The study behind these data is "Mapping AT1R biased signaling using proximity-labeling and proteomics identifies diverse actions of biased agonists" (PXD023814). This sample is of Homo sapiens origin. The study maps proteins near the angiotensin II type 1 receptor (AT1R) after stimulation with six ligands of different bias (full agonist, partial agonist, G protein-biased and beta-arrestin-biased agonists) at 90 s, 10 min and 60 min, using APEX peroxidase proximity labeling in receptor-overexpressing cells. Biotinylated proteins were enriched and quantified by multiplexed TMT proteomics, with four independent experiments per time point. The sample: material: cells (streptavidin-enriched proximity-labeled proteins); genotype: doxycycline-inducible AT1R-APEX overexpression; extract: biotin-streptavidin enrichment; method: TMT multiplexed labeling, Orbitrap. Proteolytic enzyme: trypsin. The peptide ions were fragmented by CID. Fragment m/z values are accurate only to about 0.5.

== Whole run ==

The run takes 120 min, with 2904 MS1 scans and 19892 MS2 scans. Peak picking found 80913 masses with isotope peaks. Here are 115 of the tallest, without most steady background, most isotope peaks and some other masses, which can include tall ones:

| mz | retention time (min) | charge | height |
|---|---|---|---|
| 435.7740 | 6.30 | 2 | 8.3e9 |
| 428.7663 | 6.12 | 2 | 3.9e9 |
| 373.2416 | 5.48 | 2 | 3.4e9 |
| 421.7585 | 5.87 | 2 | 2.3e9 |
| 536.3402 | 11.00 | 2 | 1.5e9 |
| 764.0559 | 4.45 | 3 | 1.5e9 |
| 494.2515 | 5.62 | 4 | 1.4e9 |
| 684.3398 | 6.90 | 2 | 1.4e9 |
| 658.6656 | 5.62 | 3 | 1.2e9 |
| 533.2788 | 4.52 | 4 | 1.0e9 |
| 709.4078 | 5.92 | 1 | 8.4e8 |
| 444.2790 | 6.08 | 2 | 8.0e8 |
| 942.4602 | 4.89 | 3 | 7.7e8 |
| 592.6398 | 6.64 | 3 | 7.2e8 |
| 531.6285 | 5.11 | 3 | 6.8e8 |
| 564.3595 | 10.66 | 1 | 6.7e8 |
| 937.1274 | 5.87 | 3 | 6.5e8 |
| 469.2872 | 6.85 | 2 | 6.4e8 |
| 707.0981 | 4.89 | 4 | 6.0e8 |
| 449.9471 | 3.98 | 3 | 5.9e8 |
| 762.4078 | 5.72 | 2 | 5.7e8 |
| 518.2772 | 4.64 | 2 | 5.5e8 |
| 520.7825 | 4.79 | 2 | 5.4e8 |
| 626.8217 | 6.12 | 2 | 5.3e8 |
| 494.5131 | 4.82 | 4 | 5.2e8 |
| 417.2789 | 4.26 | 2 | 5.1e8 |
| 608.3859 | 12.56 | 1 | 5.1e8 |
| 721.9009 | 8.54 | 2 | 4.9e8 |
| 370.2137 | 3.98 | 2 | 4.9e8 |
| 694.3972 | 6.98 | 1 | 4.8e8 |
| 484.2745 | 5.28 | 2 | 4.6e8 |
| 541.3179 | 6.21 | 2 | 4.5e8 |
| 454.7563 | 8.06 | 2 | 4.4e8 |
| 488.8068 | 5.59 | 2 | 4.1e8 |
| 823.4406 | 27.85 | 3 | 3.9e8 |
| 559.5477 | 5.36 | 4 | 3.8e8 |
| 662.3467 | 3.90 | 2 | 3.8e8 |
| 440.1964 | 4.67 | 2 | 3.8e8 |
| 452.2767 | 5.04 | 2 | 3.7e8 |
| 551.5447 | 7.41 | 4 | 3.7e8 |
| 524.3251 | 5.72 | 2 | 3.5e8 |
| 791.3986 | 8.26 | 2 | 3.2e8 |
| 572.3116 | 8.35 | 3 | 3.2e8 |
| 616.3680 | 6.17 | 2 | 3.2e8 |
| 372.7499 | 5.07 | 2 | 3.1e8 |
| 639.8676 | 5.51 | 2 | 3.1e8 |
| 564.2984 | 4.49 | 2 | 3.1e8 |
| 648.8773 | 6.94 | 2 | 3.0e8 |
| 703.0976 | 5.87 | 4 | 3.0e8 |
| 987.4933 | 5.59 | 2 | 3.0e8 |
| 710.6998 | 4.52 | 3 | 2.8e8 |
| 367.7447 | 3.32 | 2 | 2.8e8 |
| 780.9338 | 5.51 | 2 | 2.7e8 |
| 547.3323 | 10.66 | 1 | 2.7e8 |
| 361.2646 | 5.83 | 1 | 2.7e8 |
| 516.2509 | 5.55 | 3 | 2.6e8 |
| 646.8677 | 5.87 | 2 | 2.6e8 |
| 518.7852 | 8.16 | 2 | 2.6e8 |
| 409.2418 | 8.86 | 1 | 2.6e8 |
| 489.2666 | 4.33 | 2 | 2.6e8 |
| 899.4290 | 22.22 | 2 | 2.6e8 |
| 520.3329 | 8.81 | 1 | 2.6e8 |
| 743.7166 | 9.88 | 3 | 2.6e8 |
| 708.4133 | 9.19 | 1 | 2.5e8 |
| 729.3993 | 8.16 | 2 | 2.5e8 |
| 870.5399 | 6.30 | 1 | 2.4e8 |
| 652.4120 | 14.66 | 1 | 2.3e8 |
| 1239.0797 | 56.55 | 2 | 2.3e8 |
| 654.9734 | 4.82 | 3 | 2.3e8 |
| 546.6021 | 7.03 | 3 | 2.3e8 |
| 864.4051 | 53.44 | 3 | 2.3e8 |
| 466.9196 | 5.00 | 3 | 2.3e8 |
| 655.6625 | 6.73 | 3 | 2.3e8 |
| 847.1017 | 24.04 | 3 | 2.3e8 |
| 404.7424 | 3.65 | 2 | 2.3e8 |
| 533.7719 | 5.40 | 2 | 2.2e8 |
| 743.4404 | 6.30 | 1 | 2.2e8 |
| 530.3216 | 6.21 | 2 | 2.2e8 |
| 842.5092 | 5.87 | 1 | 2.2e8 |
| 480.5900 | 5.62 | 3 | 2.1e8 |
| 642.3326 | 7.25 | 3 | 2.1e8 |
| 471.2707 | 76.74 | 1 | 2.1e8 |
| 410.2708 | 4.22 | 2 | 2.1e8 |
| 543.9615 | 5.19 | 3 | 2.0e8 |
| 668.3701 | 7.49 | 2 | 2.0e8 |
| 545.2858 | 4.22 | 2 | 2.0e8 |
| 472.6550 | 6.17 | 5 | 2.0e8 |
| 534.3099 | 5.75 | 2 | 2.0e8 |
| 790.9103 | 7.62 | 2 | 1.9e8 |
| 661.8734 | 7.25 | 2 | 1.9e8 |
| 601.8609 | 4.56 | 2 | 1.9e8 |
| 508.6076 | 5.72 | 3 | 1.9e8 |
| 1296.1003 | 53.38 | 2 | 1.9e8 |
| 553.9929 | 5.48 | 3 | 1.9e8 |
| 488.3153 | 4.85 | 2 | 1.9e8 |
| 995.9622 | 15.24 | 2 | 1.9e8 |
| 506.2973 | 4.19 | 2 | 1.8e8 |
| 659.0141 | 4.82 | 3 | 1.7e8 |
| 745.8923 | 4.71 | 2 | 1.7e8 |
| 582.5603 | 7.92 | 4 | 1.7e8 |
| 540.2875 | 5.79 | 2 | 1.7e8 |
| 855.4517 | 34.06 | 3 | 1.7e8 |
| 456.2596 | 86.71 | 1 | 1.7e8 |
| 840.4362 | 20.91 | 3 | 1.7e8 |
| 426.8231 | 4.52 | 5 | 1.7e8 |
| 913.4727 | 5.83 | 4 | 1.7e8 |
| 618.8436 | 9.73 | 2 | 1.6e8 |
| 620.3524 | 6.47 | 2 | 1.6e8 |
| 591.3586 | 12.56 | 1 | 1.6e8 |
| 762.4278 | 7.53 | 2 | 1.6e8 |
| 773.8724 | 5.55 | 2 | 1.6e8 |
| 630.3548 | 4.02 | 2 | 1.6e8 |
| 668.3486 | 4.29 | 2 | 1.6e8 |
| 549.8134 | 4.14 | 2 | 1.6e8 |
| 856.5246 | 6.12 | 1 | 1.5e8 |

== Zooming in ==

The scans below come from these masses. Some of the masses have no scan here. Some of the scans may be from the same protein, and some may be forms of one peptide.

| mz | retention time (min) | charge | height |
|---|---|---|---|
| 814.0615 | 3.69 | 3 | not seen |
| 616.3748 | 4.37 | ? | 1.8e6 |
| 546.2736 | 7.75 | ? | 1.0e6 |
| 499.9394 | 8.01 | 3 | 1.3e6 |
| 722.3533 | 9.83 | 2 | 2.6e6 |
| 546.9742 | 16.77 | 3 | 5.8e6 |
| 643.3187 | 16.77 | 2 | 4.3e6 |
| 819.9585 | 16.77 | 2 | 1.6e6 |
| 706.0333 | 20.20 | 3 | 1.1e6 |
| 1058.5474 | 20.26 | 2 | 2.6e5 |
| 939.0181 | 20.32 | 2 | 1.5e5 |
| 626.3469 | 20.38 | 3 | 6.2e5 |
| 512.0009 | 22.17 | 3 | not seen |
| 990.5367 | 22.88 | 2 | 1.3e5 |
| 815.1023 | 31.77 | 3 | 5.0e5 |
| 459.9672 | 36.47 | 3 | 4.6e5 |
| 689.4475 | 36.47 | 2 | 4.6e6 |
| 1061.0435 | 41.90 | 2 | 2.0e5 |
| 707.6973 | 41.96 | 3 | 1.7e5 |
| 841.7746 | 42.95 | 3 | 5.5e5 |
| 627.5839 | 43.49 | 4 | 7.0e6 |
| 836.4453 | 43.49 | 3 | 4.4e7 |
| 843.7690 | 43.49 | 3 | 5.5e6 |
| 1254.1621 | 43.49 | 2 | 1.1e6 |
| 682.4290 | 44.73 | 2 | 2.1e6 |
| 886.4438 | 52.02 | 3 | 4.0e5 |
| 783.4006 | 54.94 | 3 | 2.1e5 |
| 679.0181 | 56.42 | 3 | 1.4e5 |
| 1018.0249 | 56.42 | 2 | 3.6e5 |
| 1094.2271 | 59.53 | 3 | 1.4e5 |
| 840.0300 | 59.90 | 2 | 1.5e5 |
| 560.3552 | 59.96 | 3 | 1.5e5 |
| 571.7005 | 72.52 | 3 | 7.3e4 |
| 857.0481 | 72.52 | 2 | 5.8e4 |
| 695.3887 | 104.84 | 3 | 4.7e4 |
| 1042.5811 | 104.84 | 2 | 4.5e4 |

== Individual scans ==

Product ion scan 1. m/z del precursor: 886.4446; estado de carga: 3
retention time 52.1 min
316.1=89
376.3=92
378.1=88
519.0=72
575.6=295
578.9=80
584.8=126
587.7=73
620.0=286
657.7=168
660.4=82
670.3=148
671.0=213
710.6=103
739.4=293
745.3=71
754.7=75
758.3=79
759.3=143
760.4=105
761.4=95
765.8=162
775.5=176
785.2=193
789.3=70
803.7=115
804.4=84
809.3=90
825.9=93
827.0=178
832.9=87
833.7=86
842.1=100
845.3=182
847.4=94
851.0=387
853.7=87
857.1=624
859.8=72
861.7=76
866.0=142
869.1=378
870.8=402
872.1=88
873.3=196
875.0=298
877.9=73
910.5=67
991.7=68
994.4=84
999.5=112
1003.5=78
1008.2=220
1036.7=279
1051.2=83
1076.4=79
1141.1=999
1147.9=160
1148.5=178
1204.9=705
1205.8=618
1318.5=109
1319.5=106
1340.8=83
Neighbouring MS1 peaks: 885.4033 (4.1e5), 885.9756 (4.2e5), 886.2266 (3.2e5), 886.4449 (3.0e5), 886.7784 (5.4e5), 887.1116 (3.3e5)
Interpreted peaks: 378.1 is y(3); 775.5 is y(6); 1051.2 is y(8); 1318.5 is y(11); 710.6 is y(12)^2+; 670.3 is b(11)^2+; 754.7 is b(13)^2+; 804.4 is b(14)^2+; 877.9 is b(15)^2+; 1076.4 is b(18)^2+; 1204.9 is b(20)^2+; 758.3 is y(6)-NH3; 1319.5 is y(11) M+1
Peptide matches:
1. [+229.1629]-IIEEAPATIATPAVFEHMEQC[+57.0215]A: 0.75
2. something unlisted: 0.25
Source protein: Acetyl-CoA carboxylase 1 (ACACA, Q13085), if the peptide is right

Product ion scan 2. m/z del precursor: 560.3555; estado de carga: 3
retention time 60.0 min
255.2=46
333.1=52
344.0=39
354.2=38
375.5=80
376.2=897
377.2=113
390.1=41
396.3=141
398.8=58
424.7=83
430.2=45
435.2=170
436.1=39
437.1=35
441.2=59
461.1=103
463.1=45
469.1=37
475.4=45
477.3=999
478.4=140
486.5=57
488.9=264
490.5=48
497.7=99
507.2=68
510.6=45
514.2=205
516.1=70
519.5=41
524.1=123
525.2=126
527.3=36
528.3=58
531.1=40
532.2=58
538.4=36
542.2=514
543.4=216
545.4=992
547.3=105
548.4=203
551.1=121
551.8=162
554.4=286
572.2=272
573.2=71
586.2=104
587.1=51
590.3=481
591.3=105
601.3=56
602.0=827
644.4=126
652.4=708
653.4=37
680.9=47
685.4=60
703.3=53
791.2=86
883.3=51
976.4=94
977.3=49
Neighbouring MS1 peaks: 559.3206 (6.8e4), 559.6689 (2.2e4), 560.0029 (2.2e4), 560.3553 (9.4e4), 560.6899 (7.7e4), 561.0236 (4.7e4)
Interpreted peaks: 376.2 is y(1); 477.3 is y(2); 590.3 is y(3); 703.3 is y(4); 430.2 is b(2); 644.4 is b(4); 396.3 is b(5)^2+; 424.7 is b(6)^2+; 976.4 is b(7); 488.9 is b(7)^2+; 545.4 is b(8)^2+; 602.0 is b(9)^2+; 652.4 is b(10)^2+; 685.4 is y(4)-H2O; 554.4 is parent-H2O^3+; 377.2 is y(1) M+1; 478.4 is y(2) M+1; 591.3 is y(3) M+1; 977.3 is b(7) M+1
Peptide matches:
1. [+229.1629]-SLTLFGQLLTK[+229.1629]: 0.99
Source protein: Plexin-A1 (PLXNA1, Q9UIW2)

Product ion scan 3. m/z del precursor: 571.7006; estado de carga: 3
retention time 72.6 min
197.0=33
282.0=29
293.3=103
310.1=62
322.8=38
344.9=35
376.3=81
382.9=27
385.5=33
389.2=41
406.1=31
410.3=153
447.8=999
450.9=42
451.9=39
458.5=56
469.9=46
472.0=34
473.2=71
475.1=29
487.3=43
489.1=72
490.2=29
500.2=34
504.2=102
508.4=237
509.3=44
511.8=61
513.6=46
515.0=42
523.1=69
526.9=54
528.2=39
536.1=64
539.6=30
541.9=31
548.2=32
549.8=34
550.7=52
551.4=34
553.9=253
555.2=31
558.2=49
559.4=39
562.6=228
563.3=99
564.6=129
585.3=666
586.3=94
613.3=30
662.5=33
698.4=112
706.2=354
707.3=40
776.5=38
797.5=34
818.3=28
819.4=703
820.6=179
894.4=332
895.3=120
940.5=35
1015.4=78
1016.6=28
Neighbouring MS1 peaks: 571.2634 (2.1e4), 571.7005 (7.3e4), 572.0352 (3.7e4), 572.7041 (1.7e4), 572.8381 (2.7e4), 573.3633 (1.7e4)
Interpreted peaks: 389.2 is y(3); 585.3 is y(5); 293.3 is y(5)^2+; 698.4 is y(6); 797.5 is y(7); 894.4 is y(8); 447.8 is y(8)^2+; 504.2 is y(9)^2+; 706.2 is b(4); 819.4 is b(5); 410.3 is b(5)^2+; 1015.4 is b(7); 508.4 is b(7)^2+; 564.6 is b(8)^2+; 613.3 is b(9)^2+; 586.3 is y(5) M+1; 707.3 is b(4) M+1; 820.6 is b(5) M+1; 895.3 is y(8) M+1; 1016.6 is b(7) M+1
Peptide matches:
1. [+229.1629]-YISLLPVIPVTLR: 0.99
Source protein: Sterol regulatory element-binding protein cleavage-activating protein (SCAP, Q12770)

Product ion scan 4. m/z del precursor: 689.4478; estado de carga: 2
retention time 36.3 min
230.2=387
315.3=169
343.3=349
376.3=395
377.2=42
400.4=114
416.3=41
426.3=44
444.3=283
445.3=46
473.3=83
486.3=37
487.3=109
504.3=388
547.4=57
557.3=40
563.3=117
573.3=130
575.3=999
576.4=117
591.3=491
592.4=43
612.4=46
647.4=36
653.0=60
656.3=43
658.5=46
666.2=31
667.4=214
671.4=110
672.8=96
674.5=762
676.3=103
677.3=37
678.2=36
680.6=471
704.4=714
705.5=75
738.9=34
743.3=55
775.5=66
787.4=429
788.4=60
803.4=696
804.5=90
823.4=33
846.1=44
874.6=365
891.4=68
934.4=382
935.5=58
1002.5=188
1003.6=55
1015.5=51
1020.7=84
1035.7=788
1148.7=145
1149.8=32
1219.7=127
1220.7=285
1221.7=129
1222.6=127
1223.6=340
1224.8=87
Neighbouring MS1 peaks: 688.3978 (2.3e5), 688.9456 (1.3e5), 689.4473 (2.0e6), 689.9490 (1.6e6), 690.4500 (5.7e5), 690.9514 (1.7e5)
Interpreted peaks: 376.3 is y(1); 504.3 is y(2); 575.3 is y(3); 674.5 is y(4); 787.4 is y(5); 934.4 is y(6); 1035.7 is y(7); 343.3 is b(1); 444.3 is b(2); 591.3 is b(3); 704.4 is b(4); 803.4 is b(5); 874.6 is b(6); 1002.5 is b(7); 486.3 is y(2)-H2O; 487.3 is y(2)-NH3; 557.3 is y(3)-H2O; 426.3 is b(2)-H2O; 573.3 is b(3)-H2O; 315.3 is a(1); 416.3 is a(2); 563.3 is a(3); 775.5 is a(5); 680.6 is parent-H2O^2+; 377.2 is y(1) M+1; 445.3 is b(2) M+1; 576.4 is y(3) M+1; 592.4 is b(3) M+1; 705.5 is b(4) M+1; 788.4 is y(5) M+1; 804.5 is b(5) M+1; 935.5 is y(6) M+1; 1003.6 is b(7) M+1
Peptide matches:
1. [+229.1629]-LTFLVAQK[+229.1629]: 0.99
Source protein: Acetyl-CoA carboxylase 1 (ACACA, Q13085)

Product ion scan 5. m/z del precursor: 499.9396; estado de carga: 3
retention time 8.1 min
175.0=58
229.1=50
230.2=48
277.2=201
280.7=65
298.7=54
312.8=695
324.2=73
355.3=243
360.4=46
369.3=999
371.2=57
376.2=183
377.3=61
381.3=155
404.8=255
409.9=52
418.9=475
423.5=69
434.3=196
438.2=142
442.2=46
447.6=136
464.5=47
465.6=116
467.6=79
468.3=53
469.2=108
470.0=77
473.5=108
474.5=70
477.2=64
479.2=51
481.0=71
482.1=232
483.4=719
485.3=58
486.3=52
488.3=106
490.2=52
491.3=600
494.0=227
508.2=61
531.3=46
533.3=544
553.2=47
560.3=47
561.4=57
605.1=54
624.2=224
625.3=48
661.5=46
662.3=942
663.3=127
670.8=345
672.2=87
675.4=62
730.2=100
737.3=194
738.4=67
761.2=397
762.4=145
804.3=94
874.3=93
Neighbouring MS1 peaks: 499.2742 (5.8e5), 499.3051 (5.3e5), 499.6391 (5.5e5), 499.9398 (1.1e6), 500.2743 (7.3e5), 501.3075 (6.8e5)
Interpreted peaks: 175.0 is y(1); 434.3 is y(3); 533.3 is y(4); 761.2 is y(6); 381.3 is y(6)^2+; 874.3 is y(7); 473.5 is y(8)^2+; 438.2 is b(2); 553.2 is b(3); 277.2 is b(3)^2+; 624.2 is b(4); 312.8 is b(4)^2+; 737.3 is b(5); 369.3 is b(5)^2+; 418.9 is b(6)^2+; 483.4 is b(7)^2+; 662.3 is y(5) or b(10)^2+; 494.0 is parent-H2O^3+; 625.3 is b(4) M+1; 738.4 is b(5) M+1; 762.4 is y(6) M+1
Peptide matches:
1. [+229.1629]-AHDALVEVC[+57.0215]VR: 0.99
Source protein: Plexin-A1 (PLXNA1, Q9UIW2)

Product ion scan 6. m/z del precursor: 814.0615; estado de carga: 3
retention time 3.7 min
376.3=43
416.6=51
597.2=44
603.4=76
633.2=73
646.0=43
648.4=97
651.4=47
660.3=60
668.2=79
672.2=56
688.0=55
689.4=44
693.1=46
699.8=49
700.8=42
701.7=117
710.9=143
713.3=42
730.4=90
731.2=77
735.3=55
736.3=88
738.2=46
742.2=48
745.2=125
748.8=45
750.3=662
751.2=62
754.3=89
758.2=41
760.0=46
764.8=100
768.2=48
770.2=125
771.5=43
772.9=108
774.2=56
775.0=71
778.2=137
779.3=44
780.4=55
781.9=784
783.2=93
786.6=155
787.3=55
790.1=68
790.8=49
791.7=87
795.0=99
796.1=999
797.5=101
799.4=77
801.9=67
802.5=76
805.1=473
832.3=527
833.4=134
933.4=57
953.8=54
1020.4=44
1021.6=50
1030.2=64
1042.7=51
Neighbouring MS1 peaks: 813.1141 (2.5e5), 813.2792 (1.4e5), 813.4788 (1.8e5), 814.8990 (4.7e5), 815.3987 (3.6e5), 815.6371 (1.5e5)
Interpreted peaks: 376.3 is y(1); 648.4 is y(4); 735.3 is y(5); 832.3 is y(6); 770.2 is y(13)^2+; 597.2 is b(3); 603.4 is b(9)^2+; 660.3 is b(10)^2+; 710.9 is b(11)^2+; 754.3 is b(12)^2+; 805.1 is b(13)^2+; 797.5 is b(5)-H2O; 701.7 is b(11)-H2O^2+; 745.2 is b(12)-H2O^2+; 796.1 is b(13)-H2O^2+; 833.4 is y(6) M+1
Peptide matches:
1. [+229.1629]-TEHMSSSSENTSTPSSNAK[+229.1629]: 0.99
Source protein: Adenomatous polyposis coli protein (APC, P25054)

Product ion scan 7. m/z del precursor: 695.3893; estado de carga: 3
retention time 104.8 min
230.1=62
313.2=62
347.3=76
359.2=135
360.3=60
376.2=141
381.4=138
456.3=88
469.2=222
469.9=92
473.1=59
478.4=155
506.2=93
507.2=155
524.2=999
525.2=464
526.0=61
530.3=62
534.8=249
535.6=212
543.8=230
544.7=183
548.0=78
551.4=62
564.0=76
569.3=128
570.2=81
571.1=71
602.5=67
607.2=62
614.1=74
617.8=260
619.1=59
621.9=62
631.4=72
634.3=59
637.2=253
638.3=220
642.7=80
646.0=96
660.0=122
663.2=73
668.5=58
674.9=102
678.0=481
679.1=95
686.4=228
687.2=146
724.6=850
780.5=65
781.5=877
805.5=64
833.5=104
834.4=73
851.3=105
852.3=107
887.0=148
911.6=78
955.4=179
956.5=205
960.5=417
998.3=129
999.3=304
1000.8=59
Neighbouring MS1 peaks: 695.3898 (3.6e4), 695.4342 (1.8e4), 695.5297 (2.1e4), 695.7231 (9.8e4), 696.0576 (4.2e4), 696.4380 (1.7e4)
Interpreted peaks: 313.2 is y(2); 524.2 is y(4); 637.2 is y(5); 851.3 is y(7); 998.3 is y(8); 456.3 is b(2); 569.3 is b(3); 543.8 is b(8)^2+; 617.8 is b(9)^2+; 674.9 is b(10)^2+; 724.6 is b(11)^2+; 960.5 is b(15)^2+; 506.2 is y(4)-H2O; 507.2 is y(4)-NH3; 833.5 is y(7)-H2O; 551.4 is b(3)-H2O; 525.2 is y(4) M+1
Peptide matches:
1. [+229.1629]-LILSETSIFDVLPNFF: 0.99
Source protein: Acetyl-CoA carboxylase 1 (ACACA, Q13085)

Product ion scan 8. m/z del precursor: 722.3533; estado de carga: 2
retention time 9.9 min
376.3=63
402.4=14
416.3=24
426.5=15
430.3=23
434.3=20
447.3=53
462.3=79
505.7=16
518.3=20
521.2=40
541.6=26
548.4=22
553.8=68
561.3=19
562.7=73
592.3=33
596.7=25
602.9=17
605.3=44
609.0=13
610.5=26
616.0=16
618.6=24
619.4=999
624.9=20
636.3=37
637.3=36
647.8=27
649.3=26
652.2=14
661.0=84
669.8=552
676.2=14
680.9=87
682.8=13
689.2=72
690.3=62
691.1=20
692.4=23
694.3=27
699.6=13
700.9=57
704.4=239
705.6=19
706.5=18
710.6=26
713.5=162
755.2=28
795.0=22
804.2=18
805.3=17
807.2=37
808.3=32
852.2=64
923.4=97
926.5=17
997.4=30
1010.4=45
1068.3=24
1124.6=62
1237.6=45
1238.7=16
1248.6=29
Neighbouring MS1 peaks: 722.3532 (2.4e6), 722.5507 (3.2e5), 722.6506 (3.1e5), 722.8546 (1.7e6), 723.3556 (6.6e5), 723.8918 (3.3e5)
Interpreted peaks: 434.3 is y(4); 521.2 is y(5); 592.3 is y(6); 561.3 is b(3); 689.2 is b(4); 852.2 is b(5); 923.4 is b(6); 1010.4 is b(7); 1124.6 is b(8); 1237.6 is b(9); 416.3 is y(4)-H2O; 462.3 is a(2); 713.5 is parent-H2O^2+; 1238.7 is b(9) M+1
Peptide matches:
1. [+229.1629]-EMAQYASNITS: 0.99
Source protein: Acetyl-CoA carboxylase 1 (ACACA, Q13085)

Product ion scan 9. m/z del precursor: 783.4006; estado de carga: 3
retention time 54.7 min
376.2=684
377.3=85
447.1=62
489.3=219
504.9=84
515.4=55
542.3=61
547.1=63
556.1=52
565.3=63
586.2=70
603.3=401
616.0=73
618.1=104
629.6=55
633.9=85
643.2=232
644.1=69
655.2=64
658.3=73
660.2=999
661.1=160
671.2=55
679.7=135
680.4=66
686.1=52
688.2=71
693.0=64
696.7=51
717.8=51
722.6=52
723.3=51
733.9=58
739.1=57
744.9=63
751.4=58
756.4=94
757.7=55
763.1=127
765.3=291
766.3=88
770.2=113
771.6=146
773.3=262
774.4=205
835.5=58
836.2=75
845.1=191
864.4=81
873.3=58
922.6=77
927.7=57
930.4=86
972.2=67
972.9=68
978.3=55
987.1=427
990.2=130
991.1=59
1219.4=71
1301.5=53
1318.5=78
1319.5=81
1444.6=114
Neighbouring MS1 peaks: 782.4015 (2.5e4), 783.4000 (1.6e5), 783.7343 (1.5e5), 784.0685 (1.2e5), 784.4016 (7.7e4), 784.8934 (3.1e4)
Interpreted peaks: 376.2 is y(1); 489.3 is y(2); 603.3 is y(3); 660.2 is y(4); 773.3 is y(5); 565.3 is y(9)^2+; 679.7 is y(11)^2+; 922.6 is y(15)^2+; 504.9 is b(4); 633.9 is b(5); 763.1 is b(6); 990.2 is b(8); 1219.4 is b(10); 1318.5 is b(11); 688.2 is b(12)^2+; 845.1 is b(15)^2+; 873.3 is b(16)^2+; 930.4 is b(17)^2+; 987.1 is b(18)^2+; 586.2 is y(3)-NH3; 643.2 is y(4)-NH3; 756.4 is y(5)-NH3; 616.0 is b(5)-H2O; 972.2 is b(8)-H2O; 864.4 is b(16)-H2O^2+; 377.3 is y(1) M+1; 644.1 is y(4)-NH3 M+1; 661.1 is y(4) M+1; 991.1 is b(8) M+1; 1319.5 is b(11) M+1
Peptide matches:
1. EDEMEENLTQVGSILGNLK[+229.1629]: 0.99
Source protein: Synaptosomal-associated protein 23 (SNAP23, O00161)

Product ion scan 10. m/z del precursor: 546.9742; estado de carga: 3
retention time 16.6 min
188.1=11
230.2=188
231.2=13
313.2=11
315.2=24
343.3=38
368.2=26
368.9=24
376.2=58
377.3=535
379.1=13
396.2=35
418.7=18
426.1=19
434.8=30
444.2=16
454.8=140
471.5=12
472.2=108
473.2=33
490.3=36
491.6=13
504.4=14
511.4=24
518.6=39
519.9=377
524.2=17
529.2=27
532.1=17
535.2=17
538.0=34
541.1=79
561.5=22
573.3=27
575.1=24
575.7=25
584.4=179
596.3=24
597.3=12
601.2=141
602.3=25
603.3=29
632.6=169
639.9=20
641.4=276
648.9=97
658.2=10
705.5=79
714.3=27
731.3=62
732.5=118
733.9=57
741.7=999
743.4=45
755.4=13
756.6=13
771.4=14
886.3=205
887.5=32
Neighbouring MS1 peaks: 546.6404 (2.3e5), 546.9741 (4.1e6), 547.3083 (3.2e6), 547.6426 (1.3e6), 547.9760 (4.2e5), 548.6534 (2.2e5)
Interpreted peaks: 376.2 is y(1); 490.3 is y(2); 603.3 is y(3); 731.3 is y(4); 434.8 is y(5)^2+; 519.9 is y(7)^2+; 584.4 is y(8)^2+; 648.9 is y(9)^2+; 343.3 is b(1); 472.2 is b(2); 601.2 is b(3); 454.8 is b(6)^2+; 632.6 is b(9)^2+; 377.3 is b(5)-H2O^2+; 315.2 is a(1); 573.3 is a(3); 602.3 is b(3) M+1
Peptide matches:
1. [+229.1629]-IEEGLDQINK[+229.1629] with a sodium ion in place of a proton (+21.982 Da) (unlocalised): 0.90
Source protein: Synaptosomal-associated protein 23 (SNAP23, O00161)

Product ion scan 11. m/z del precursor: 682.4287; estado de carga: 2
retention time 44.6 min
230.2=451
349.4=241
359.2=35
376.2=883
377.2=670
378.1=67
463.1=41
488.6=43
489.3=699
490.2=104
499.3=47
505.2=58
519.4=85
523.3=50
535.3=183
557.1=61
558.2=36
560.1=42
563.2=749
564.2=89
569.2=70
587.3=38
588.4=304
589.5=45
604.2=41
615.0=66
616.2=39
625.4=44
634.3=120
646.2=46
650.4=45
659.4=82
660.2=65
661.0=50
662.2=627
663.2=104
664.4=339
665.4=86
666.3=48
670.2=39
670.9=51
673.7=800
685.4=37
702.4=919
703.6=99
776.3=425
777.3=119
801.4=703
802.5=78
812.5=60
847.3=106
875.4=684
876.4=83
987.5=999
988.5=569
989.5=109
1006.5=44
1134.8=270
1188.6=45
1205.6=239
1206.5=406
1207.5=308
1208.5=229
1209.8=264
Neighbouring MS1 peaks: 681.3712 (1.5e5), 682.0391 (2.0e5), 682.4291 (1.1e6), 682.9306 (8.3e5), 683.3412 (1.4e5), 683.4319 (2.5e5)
Interpreted peaks: 376.2 is y(1); 489.3 is y(2); 588.4 is y(3); 702.4 is y(4); 801.4 is y(5); 987.5 is y(6); 563.2 is b(2); 662.2 is b(3); 776.3 is b(4); 875.4 is b(5); 359.2 is y(1)-NH3; 685.4 is y(4)-NH3; 535.3 is a(2); 634.3 is a(3); 673.7 is parent-H2O^2+; 490.2 is y(2) M+1; 564.2 is b(2) M+1; 589.5 is y(3) M+1; 663.2 is b(3) M+1; 703.6 is y(4) M+1; 777.3 is b(4) M+1; 802.5 is y(5) M+1; 876.4 is b(5) M+1
Peptide matches:
1. [+229.1629]-FWVNVIK[+229.1629]: 0.99
Source protein: Plexin-A1 (PLXNA1, Q9UIW2) (or a close relative)

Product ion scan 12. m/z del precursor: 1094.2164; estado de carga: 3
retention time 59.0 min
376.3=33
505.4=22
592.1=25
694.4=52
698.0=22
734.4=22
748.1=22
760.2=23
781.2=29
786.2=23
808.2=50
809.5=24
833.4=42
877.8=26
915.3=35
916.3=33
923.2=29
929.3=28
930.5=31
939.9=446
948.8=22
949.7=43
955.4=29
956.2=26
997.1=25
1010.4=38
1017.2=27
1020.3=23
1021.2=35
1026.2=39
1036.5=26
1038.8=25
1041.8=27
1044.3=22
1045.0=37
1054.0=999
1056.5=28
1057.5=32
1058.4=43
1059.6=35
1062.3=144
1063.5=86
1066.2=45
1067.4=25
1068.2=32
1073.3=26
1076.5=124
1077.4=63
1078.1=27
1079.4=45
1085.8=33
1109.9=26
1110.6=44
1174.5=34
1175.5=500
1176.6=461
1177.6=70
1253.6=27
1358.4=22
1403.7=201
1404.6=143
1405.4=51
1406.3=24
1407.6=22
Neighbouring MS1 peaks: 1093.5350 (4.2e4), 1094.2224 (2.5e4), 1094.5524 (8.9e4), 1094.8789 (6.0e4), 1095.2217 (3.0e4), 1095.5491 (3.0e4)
Interpreted peaks: 592.1 is y(3); 808.2 is y(5); 955.4 is y(6); 833.4 is y(14)^2+; 939.9 is y(16)^2+; 1054.0 is y(18)^2+; 1109.9 is y(19)^2+; 786.2 is b(5); 915.3 is b(6); 1062.3 is b(7); 1175.5 is b(8); 1403.7 is b(10); 1079.4 is y(8)-H2O; 1063.5 is b(7) M+1; 1176.6 is b(8) M+1; 1404.6 is b(10) M+1
Peptide matches:
1. [+229.1629]-ELENAEFIPMPDSPSPLSAAFSESEK[+229.1629]: 0.99
Source protein: Serine/threonine-protein kinase Nek9 (NEK9, Q8TD19)

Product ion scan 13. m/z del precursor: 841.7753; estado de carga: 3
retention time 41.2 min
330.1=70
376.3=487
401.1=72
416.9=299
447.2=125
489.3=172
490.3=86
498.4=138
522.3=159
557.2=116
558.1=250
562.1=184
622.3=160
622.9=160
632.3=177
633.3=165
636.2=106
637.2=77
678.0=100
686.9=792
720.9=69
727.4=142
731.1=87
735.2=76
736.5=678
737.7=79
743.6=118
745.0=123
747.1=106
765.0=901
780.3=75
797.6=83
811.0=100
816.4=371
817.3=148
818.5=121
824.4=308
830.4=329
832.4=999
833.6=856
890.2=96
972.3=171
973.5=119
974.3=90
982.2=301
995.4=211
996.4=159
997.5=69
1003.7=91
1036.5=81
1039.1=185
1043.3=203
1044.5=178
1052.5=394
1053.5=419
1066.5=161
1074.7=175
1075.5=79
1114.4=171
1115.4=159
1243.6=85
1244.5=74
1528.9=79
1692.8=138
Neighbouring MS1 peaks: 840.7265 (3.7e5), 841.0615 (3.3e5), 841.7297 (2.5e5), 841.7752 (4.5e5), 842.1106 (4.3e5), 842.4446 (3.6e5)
Interpreted peaks: 376.3 is y(1); 489.3 is y(2); 636.2 is y(3); 735.2 is y(4); 832.4 is y(5); 416.9 is y(5)^2+; 995.4 is y(6); 498.4 is y(6)^2+; 1052.5 is y(7); 731.1 is b(5); 972.3 is b(7); 1043.3 is b(8); 522.3 is b(8)^2+; 1114.4 is b(9); 558.1 is b(9)^2+; 1243.6 is b(10); 622.3 is b(10)^2+; 686.9 is b(11)^2+; 736.5 is b(12)^2+; 1528.9 is b(13); 765.0 is b(13)^2+; 1074.7 is b(18)^2+; 727.4 is b(12)-H2O^2+; 973.5 is b(7) M+1; 996.4 is y(6) M+1; 1244.5 is b(10) M+1
Peptide matches:
1. [+229.1629]-DVDDGLQAAEEVGYPVM[+15.9949]IK[+229.1629]: 0.99
Source protein: Acetyl-CoA carboxylase 1 (ACACA, Q13085)

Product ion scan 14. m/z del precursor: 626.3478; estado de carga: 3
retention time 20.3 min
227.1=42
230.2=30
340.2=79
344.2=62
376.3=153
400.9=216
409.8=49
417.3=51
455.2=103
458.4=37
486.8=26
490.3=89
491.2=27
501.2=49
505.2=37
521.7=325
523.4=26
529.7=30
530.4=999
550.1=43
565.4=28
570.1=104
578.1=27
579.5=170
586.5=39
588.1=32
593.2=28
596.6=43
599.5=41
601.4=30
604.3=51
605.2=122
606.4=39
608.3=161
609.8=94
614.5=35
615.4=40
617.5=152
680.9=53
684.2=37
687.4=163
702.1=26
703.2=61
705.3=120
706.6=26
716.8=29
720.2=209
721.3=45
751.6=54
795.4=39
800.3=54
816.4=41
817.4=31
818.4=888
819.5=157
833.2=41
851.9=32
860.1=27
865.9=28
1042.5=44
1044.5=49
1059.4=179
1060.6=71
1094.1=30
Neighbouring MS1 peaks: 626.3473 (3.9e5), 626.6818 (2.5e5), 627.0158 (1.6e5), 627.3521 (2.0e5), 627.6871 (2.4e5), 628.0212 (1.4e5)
Interpreted peaks: 376.3 is y(1); 490.3 is y(2); 605.2 is y(3); 720.2 is y(4); 1059.4 is y(7); 530.4 is y(7)^2+; 505.2 is b(3); 604.3 is b(4); 705.3 is b(5); 818.4 is b(6); 409.8 is b(6)^2+; 1044.5 is b(8); 579.5 is b(9)^2+; 816.4 is y(5)-NH3; 800.3 is b(6)-H2O; 400.9 is b(6)-H2O^2+; 521.7 is y(7)-H2O^2+ or y(7)-NH3^2+; 491.2 is y(2) M+1; 606.4 is y(3) M+1; 819.5 is b(6) M+1; 1060.6 is y(7) M+1
Peptide matches:
1. [+229.1629]-TSSVTIPELDDNK[+229.1629]: 0.99
Source protein: Adenomatous polyposis coli protein (APC, P25054)

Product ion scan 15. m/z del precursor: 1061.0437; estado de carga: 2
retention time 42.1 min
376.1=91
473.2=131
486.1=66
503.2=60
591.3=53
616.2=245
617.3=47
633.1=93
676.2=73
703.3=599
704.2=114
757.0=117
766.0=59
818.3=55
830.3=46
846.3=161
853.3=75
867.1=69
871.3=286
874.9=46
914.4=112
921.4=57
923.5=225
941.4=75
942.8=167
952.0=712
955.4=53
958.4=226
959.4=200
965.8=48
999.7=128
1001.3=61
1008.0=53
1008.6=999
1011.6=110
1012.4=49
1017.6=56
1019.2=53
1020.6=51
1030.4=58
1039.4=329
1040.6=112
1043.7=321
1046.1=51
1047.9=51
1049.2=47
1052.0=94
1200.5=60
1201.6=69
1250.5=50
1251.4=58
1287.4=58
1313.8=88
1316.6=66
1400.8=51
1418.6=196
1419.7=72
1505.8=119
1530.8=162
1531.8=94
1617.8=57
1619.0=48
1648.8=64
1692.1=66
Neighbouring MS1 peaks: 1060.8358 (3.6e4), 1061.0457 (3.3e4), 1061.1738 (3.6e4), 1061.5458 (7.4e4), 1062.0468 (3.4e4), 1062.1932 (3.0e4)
Interpreted peaks: 591.3 is y(6); 1250.5 is y(13); 1418.6 is y(15); 1505.8 is y(16); 503.2 is b(3); 616.2 is b(4); 703.3 is b(5); 871.3 is b(7); 958.4 is b(8); 1201.6 is b(11); 1316.6 is b(12); 1530.8 is b(14); 1617.8 is b(15); 853.3 is b(7)-H2O; 941.4 is b(8)-NH3; 1039.4 is b(9)-H2O; 1052.0 is parent-H2O^2+; 617.3 is b(4) M+1; 1040.6 is b(9)-H2O M+1; 1419.7 is y(15) M+1; 1531.8 is b(14) M+1; 1619.0 is b(15) M+1
Peptide matches:
1. [+229.1629]-EGSLSPASVGSDTLSDLGIS: 0.99
Source protein: Acetyl-CoA carboxylase 1 (ACACA, Q13085)

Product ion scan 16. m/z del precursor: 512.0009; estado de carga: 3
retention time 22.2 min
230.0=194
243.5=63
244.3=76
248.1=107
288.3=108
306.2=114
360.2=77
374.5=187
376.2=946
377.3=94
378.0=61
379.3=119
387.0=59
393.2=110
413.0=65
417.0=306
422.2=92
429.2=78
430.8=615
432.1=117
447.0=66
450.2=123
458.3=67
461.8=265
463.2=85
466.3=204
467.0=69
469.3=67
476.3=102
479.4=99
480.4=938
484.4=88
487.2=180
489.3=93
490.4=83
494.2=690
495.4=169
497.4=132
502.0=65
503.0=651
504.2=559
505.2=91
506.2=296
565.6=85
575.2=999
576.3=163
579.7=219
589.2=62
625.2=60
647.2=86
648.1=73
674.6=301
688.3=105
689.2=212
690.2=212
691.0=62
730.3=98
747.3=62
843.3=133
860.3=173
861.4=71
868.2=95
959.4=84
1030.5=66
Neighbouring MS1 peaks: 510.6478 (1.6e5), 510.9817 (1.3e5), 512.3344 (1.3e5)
Compared with scan 4, the neutral mass is about 156.10 Da heavier. Recurring here: scan 4's y(1), y(3) and y(4). Shifted by that mass: that scan's b(3) to 747.3 (b(4) here), b(4) to 860.3 (b(5) here), b(5) to 959.4 (b(6) here), b(6) to 1030.5 (b(7) here).
Interpreted peaks: 376.2 is y(1); 575.2 is y(3); 288.3 is y(3)^2+; 674.6 is y(4); 747.3 is b(4); 374.5 is b(4)^2+; 860.3 is b(5); 430.8 is b(5)^2+; 959.4 is b(6); 480.4 is b(6)^2+; 1030.5 is b(7); 579.7 is b(8)^2+; 487.2 is y(2)-NH3; 506.2 is parent-H2O^3+; 377.3 is y(1) M+1; 576.3 is y(3) M+1; 861.4 is b(5) M+1
Peptide matches:
1. [+229.1629]-RLTFLVAQK[+229.1629]: 0.98
Source protein: Acetyl-CoA carboxylase 1 (ACACA, Q13085)

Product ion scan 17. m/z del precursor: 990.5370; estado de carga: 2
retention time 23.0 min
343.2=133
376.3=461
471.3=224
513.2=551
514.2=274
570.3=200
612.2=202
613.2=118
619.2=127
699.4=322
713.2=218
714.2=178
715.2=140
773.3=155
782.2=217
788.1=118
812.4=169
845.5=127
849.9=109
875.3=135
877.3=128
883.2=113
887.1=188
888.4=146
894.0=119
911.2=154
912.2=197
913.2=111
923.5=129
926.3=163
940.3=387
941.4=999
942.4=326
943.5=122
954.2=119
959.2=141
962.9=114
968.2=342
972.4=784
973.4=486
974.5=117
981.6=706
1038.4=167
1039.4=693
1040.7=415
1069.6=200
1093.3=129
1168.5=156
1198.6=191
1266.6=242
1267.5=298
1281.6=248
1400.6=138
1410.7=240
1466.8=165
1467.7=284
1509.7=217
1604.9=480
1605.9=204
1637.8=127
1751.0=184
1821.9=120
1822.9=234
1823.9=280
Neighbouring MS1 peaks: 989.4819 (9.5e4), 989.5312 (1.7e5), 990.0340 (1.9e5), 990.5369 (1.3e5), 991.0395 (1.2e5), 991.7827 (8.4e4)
Interpreted peaks: 376.3 is y(1); 619.2 is y(3); 782.2 is y(4); 1039.4 is y(6); 1168.5 is y(7); 1281.6 is y(8); 1410.7 is y(9); 1509.7 is y(10); 1637.8 is y(11); 343.2 is b(1); 471.3 is b(2); 570.3 is b(3); 699.4 is b(4); 812.4 is b(5); 941.4 is b(6); 1069.6 is b(7); 1198.6 is b(8); 1604.9 is b(11); 923.5 is b(6)-H2O; 981.6 is parent-H2O^2+; 942.4 is b(6) M+1; 1605.9 is b(11) M+1
Peptide matches:
1. [+229.1629]-LQVELEQEYQDK[+229.1629]: 0.99
Source protein: 1-phosphatidylinositol 4,5-bisphosphate phosphodiesterase beta-1 (PLCB1, Q9NQ66)

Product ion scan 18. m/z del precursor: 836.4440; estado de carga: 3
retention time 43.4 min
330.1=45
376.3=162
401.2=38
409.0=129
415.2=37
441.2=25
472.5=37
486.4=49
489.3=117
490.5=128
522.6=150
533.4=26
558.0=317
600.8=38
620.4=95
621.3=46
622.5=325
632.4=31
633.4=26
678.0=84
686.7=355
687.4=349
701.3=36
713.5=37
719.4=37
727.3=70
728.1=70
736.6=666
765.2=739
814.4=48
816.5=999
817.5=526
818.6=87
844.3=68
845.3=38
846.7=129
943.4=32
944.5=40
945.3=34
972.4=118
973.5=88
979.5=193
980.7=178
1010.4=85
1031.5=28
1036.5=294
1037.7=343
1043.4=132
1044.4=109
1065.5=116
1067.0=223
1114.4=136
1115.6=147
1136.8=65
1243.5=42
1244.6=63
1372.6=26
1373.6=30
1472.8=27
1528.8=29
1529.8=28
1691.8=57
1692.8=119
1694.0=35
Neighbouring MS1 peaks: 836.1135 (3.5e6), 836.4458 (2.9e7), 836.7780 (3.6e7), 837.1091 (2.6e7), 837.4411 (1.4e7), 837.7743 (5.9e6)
Against scan 13, the neutral mass is about 15.99 Da lighter. The peaks in common include that scan's b(10), b(10)^2+, b(11)^2+, b(12)^2+, b(13), b(13)^2+, y(1) and y(2). Moved by the same mass, divided by the ion's charge: that scan's b(18)^2+ to 1067.0, y(3) to 620.4, y(4) to 719.4, y(5) to 816.5, y(5)^2+ to 409.0.
Interpreted peaks: 376.3 is y(1); 489.3 is y(2); 620.4 is y(3); 719.4 is y(4); 816.5 is y(5); 409.0 is y(5)^2+; 979.5 is y(6); 490.5 is y(6)^2+; 1036.5 is y(7); 844.3 is b(6); 972.4 is b(7); 1043.4 is b(8); 1114.4 is b(9); 558.0 is b(9)^2+; 1243.5 is b(10); 622.5 is b(10)^2+; 1372.6 is b(11); 686.7 is b(11)^2+; 736.6 is b(12)^2+; 1528.8 is b(13); 765.2 is b(13)^2+; 1691.8 is b(14); 846.7 is b(14)^2+; 1010.4 is b(17)^2+; 1067.0 is b(18)^2+; 701.3 is y(4)-H2O; 678.0 is b(11)-H2O^2+; 727.3 is b(12)-H2O^2+; 621.3 is y(3) M+1; 817.5 is y(5) M+1; 845.3 is b(6) M+1; 973.5 is b(7) M+1; 1044.4 is b(8) M+1; 1529.8 is b(13) M+1
Peptide matches:
1. [+229.1629]-DVDDGLQAAEEVGYPVMIK[+229.1629]: 0.99
Source protein: Acetyl-CoA carboxylase 1 (ACACA, Q13085)

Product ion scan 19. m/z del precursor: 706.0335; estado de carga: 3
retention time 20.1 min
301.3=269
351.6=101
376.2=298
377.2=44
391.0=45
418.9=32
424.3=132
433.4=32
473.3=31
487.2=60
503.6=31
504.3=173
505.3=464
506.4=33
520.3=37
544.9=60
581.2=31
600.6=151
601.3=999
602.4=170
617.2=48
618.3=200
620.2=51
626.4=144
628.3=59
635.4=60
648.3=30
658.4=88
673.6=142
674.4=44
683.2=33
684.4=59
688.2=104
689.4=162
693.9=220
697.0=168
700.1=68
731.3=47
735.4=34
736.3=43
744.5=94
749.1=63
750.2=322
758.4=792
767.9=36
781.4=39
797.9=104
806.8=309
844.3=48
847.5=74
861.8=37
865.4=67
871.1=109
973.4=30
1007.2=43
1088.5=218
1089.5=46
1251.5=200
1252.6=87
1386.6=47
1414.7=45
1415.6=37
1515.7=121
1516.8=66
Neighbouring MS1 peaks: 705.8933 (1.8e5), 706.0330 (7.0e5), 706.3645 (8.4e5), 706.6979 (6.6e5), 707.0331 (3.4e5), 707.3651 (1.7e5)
Interpreted peaks: 376.2 is y(1); 504.3 is y(2); 601.3 is y(3); 301.3 is y(3)^2+; 351.6 is y(4)^2+; 865.4 is y(5); 433.4 is y(5)^2+; 844.3 is b(6); 973.4 is b(7); 1088.5 is b(8); 544.9 is b(8)^2+; 1251.5 is b(9); 626.4 is b(9)^2+; 1414.7 is b(10); 1515.7 is b(11); 758.4 is b(11)^2+; 806.8 is b(12)^2+; 871.1 is b(13)^2+; 684.4 is y(4)-H2O; 847.5 is y(5)-H2O; 617.2 is b(9)-H2O^2+; 797.9 is b(12)-H2O^2+; 377.2 is y(1) M+1; 602.4 is y(3) M+1; 1089.5 is b(8) M+1; 1252.6 is b(9) M+1; 1415.6 is b(10) M+1; 1516.8 is b(11) M+1
Peptide matches:
1. [+229.1629]-LGLDSEEDYYTPQK[+229.1629]: 0.99
Source protein: Serine/threonine-protein kinase Nek9 (NEK9, Q8TD19)

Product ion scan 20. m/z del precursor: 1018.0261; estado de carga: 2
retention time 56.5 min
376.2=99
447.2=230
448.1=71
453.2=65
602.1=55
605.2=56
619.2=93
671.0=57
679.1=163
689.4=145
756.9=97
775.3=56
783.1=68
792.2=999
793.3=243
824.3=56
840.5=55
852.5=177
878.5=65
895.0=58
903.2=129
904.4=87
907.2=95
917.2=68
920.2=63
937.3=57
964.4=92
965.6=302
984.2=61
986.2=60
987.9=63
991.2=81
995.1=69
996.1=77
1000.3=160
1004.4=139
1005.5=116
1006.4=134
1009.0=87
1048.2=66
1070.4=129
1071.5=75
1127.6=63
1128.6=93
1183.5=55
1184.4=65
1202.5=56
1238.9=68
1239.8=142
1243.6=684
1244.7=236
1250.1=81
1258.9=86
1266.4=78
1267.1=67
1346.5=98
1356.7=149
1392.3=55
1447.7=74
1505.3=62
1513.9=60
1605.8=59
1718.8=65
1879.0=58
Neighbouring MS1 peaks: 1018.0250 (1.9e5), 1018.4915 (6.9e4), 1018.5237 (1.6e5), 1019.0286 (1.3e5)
Interpreted peaks: 453.2 is y(3); 679.1 is y(5); 792.2 is y(6); 907.2 is y(7); 1070.4 is y(8); 1183.5 is y(9); 1346.5 is y(10); 1447.7 is y(11); 1605.8 is y(13); 1718.8 is y(14); 689.4 is b(5); 852.5 is b(6); 965.6 is b(7); 1128.6 is b(8); 1243.6 is b(9); 1356.7 is b(10); 775.3 is y(6)-NH3; 824.3 is a(6); 1009.0 is parent-H2O^2+; 793.3 is y(6) M+1; 1071.5 is y(8) M+1; 1244.7 is b(9) M+1
Peptide matches:
1. [+229.1629]-SLGTTYIYDIPEMFR: 0.99
Source protein: Acetyl-CoA carboxylase 1 (ACACA, Q13085)

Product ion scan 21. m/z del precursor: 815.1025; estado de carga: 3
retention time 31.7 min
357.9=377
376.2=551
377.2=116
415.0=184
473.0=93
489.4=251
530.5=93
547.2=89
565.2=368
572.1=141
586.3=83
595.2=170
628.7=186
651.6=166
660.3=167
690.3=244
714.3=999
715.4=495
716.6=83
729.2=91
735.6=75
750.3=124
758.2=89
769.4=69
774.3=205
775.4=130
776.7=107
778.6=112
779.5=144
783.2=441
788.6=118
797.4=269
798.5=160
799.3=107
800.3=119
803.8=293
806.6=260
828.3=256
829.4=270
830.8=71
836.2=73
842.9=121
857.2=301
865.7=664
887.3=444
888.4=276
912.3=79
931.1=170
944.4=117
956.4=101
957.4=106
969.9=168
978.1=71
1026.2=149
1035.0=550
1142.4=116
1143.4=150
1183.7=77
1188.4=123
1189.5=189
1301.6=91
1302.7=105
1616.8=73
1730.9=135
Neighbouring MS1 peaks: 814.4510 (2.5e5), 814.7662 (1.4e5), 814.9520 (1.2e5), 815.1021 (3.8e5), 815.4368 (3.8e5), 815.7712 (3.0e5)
Interpreted peaks: 376.2 is y(1); 714.3 is y(4); 357.9 is y(4)^2+; 828.3 is y(5); 956.4 is y(6); 1142.4 is y(8); 628.7 is y(9)^2+; 750.3 is y(11)^2+; 547.2 is b(3); 660.3 is b(4); 774.3 is b(5); 887.3 is b(6); 944.4 is b(7); 1188.4 is b(9); 595.2 is b(9)^2+; 1301.6 is b(10); 651.6 is b(10)^2+; 865.7 is b(14)^2+; 978.1 is b(16)^2+; 1035.0 is b(17)^2+; 377.2 is y(1) M+1; 715.4 is y(4) M+1; 775.4 is b(5) M+1; 888.4 is b(6) M+1
Peptide matches:
1. [+229.1629]-DMALNIGN[+0.9840]EIDAQNPQIK[+229.1629]: 0.60
2. [+229.1629]-DMALN[+0.9840]IGNEIDAQNPQIK[+229.1629]: 0.35
Too few site-determining ions to place the modification firmly.
Source protein: Synaptosomal-associated protein 23 (SNAP23, O00161)

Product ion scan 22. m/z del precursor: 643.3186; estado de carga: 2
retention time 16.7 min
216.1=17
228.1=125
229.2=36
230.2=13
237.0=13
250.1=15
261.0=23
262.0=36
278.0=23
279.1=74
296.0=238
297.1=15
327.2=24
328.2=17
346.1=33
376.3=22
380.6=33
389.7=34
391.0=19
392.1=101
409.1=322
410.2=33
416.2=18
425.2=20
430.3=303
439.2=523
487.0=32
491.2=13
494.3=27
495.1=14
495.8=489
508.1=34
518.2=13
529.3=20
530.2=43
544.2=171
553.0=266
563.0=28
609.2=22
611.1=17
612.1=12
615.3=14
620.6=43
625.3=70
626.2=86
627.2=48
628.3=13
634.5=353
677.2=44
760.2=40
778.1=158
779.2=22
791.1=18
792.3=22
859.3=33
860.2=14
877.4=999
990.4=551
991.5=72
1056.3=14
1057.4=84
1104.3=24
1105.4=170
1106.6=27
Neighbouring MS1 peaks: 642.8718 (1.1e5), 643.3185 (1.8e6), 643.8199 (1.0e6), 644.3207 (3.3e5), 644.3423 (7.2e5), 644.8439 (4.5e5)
Interpreted peaks: 296.0 is y(2); 409.1 is y(3); 508.1 is y(4); 609.2 is y(5); 563.0 is b(3); 677.2 is b(4); 778.1 is b(5); 877.4 is b(6); 990.4 is b(7); 1104.3 is b(8); 278.0 is y(2)-H2O; 279.1 is y(2)-NH3; 392.1 is y(3)-NH3; 760.2 is b(5)-H2O; 859.3 is b(6)-H2O; 634.5 is parent-H2O^2+; 410.2 is y(3) M+1; 779.2 is b(5) M+1; 991.5 is b(7) M+1
Peptide matches:
1. [+229.1629]-SDMNTVLNY: 0.99
Source protein: Acetyl-CoA carboxylase 1 (ACACA, Q13085)

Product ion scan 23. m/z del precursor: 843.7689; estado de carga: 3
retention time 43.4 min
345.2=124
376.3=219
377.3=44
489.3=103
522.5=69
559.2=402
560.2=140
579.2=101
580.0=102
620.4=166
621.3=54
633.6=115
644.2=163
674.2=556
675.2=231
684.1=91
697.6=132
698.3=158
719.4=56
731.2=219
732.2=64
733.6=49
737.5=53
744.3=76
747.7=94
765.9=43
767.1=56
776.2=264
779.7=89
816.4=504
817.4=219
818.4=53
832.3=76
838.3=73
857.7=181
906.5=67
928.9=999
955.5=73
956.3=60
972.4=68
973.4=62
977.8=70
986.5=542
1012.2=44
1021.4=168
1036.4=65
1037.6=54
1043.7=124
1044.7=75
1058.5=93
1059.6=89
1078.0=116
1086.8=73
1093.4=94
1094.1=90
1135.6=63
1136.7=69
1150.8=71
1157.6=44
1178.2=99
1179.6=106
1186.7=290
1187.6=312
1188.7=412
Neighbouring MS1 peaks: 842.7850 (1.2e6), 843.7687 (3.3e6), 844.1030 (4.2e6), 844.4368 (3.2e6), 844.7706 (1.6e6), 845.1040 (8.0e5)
Interpreted peaks: none made
Peptide matches: no peptide assigned

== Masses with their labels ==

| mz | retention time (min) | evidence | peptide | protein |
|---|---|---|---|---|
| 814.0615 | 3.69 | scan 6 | [+229.1629]-TEHMSSSSENTSTPSSNAK[+229.1629] | APC |
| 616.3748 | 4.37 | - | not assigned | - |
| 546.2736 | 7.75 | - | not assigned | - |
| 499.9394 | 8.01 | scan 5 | [+229.1629]-AHDALVEVC[+57.0215]VR | PLXNA1 |
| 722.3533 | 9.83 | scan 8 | [+229.1629]-EMAQYASNITS | ACACA |
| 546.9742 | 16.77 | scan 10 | [+229.1629]-IEEGLDQINK[+229.1629] with a sodium ion in place of a proton (+21.982 Da) (unlocalised) | SNAP23 |
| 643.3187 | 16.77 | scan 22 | [+229.1629]-SDMNTVLNY | ACACA |
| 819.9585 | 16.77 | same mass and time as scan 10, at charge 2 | [+229.1629]-IEEGLDQINK[+229.1629] plus a sodium ion in place of a proton (+21.982 Da), site not determined | SNAP23 |
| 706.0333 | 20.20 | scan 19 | [+229.1629]-LGLDSEEDYYTPQK[+229.1629] | NEK9 |
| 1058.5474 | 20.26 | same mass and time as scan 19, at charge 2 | [+229.1629]-LGLDSEEDYYTPQK[+229.1629] | NEK9 |
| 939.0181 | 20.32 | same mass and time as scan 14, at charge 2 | [+229.1629]-TSSVTIPELDDNK[+229.1629] | APC |
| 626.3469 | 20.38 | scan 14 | [+229.1629]-TSSVTIPELDDNK[+229.1629] | APC |
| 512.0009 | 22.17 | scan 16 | [+229.1629]-RLTFLVAQK[+229.1629] | ACACA |
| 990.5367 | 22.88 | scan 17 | [+229.1629]-LQVELEQEYQDK[+229.1629] | PLCB1 |
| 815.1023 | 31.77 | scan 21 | [+229.1629]-DMALNIGN[+0.9840]EIDAQNPQIK[+229.1629] (site uncertain) | SNAP23 |
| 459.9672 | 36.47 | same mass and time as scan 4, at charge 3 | [+229.1629]-LTFLVAQK[+229.1629] | ACACA |
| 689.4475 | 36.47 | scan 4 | [+229.1629]-LTFLVAQK[+229.1629] | ACACA |
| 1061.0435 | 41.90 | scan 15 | [+229.1629]-EGSLSPASVGSDTLSDLGIS | ACACA |
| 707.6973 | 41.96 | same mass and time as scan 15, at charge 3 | [+229.1629]-EGSLSPASVGSDTLSDLGIS | ACACA |
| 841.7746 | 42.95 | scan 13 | [+229.1629]-DVDDGLQAAEEVGYPVM[+15.9949]IK[+229.1629] | ACACA |
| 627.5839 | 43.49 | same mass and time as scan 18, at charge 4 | [+229.1629]-DVDDGLQAAEEVGYPVMIK[+229.1629] | ACACA |
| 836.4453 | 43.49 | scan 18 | [+229.1629]-DVDDGLQAAEEVGYPVMIK[+229.1629] | ACACA |
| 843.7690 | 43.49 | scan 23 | not assigned | - |
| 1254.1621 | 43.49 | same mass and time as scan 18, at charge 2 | [+229.1629]-DVDDGLQAAEEVGYPVMIK[+229.1629] | ACACA |
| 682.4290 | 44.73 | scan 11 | [+229.1629]-FWVNVIK[+229.1629] | PLXNA1 (or a close relative) |
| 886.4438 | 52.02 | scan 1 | [+229.1629]-IIEEAPATIATPAVFEHMEQC[+57.0215]A (uncertain) | ACACA, if the peptide is right |
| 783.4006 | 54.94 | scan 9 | EDEMEENLTQVGSILGNLK[+229.1629] | SNAP23 |
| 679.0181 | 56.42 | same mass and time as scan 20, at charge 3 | [+229.1629]-SLGTTYIYDIPEMFR | ACACA |
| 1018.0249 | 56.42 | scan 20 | [+229.1629]-SLGTTYIYDIPEMFR | ACACA |
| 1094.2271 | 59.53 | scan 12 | [+229.1629]-ELENAEFIPMPDSPSPLSAAFSESEK[+229.1629] | NEK9 |
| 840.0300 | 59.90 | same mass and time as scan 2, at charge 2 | [+229.1629]-SLTLFGQLLTK[+229.1629] | PLXNA1 |
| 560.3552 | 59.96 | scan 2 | [+229.1629]-SLTLFGQLLTK[+229.1629] | PLXNA1 |
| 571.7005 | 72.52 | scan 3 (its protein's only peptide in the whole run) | [+229.1629]-YISLLPVIPVTLR | SCAP (rests on one peptide) |
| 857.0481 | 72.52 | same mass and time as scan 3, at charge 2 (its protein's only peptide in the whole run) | [+229.1629]-YISLLPVIPVTLR | SCAP (rests on one peptide) |
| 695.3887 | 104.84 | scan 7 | [+229.1629]-LILSETSIFDVLPNFF | ACACA |
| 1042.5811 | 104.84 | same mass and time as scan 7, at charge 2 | [+229.1629]-LILSETSIFDVLPNFF | ACACA |

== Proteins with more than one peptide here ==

- Scans 2, 5 and 11: 3 peptides of Plexin-A1 (PLXNA1, Q9UIW2). These scans cover residues 932-942, 1354-1364 and 1749-1755 of its 1896 residues. 1 of the peptides could also come from a close relative.
- Scans 4, 7, 8, 13, 15, 16, 18, 20 and 22: 8 peptides of Acetyl-CoA carboxylase 1 (ACACA, Q13085). These scans cover residues 46-65, 293-311, 921-931, 1019-1027, 1123-1138, 1326-1334 and 1592-1606 of its 2346 residues. Scan 1 may belong here too.
- Scans 6 and 14: 2 peptides of Adenomatous polyposis coli protein (APC, P25054). These scans cover residues 1208-1226 and 1705-1717 of its 2843 residues.
- Scans 9, 10 and 21: 3 peptides of Synaptosomal-associated protein 23 (SNAP23, O00161). These scans cover residues 55-64 and 149-185 of its 211 residues.
- Scans 12 and 19: 2 peptides of Serine/threonine-protein kinase Nek9 (NEK9, Q8TD19). These scans cover residues 512-525 and 815-840 of its 979 residues.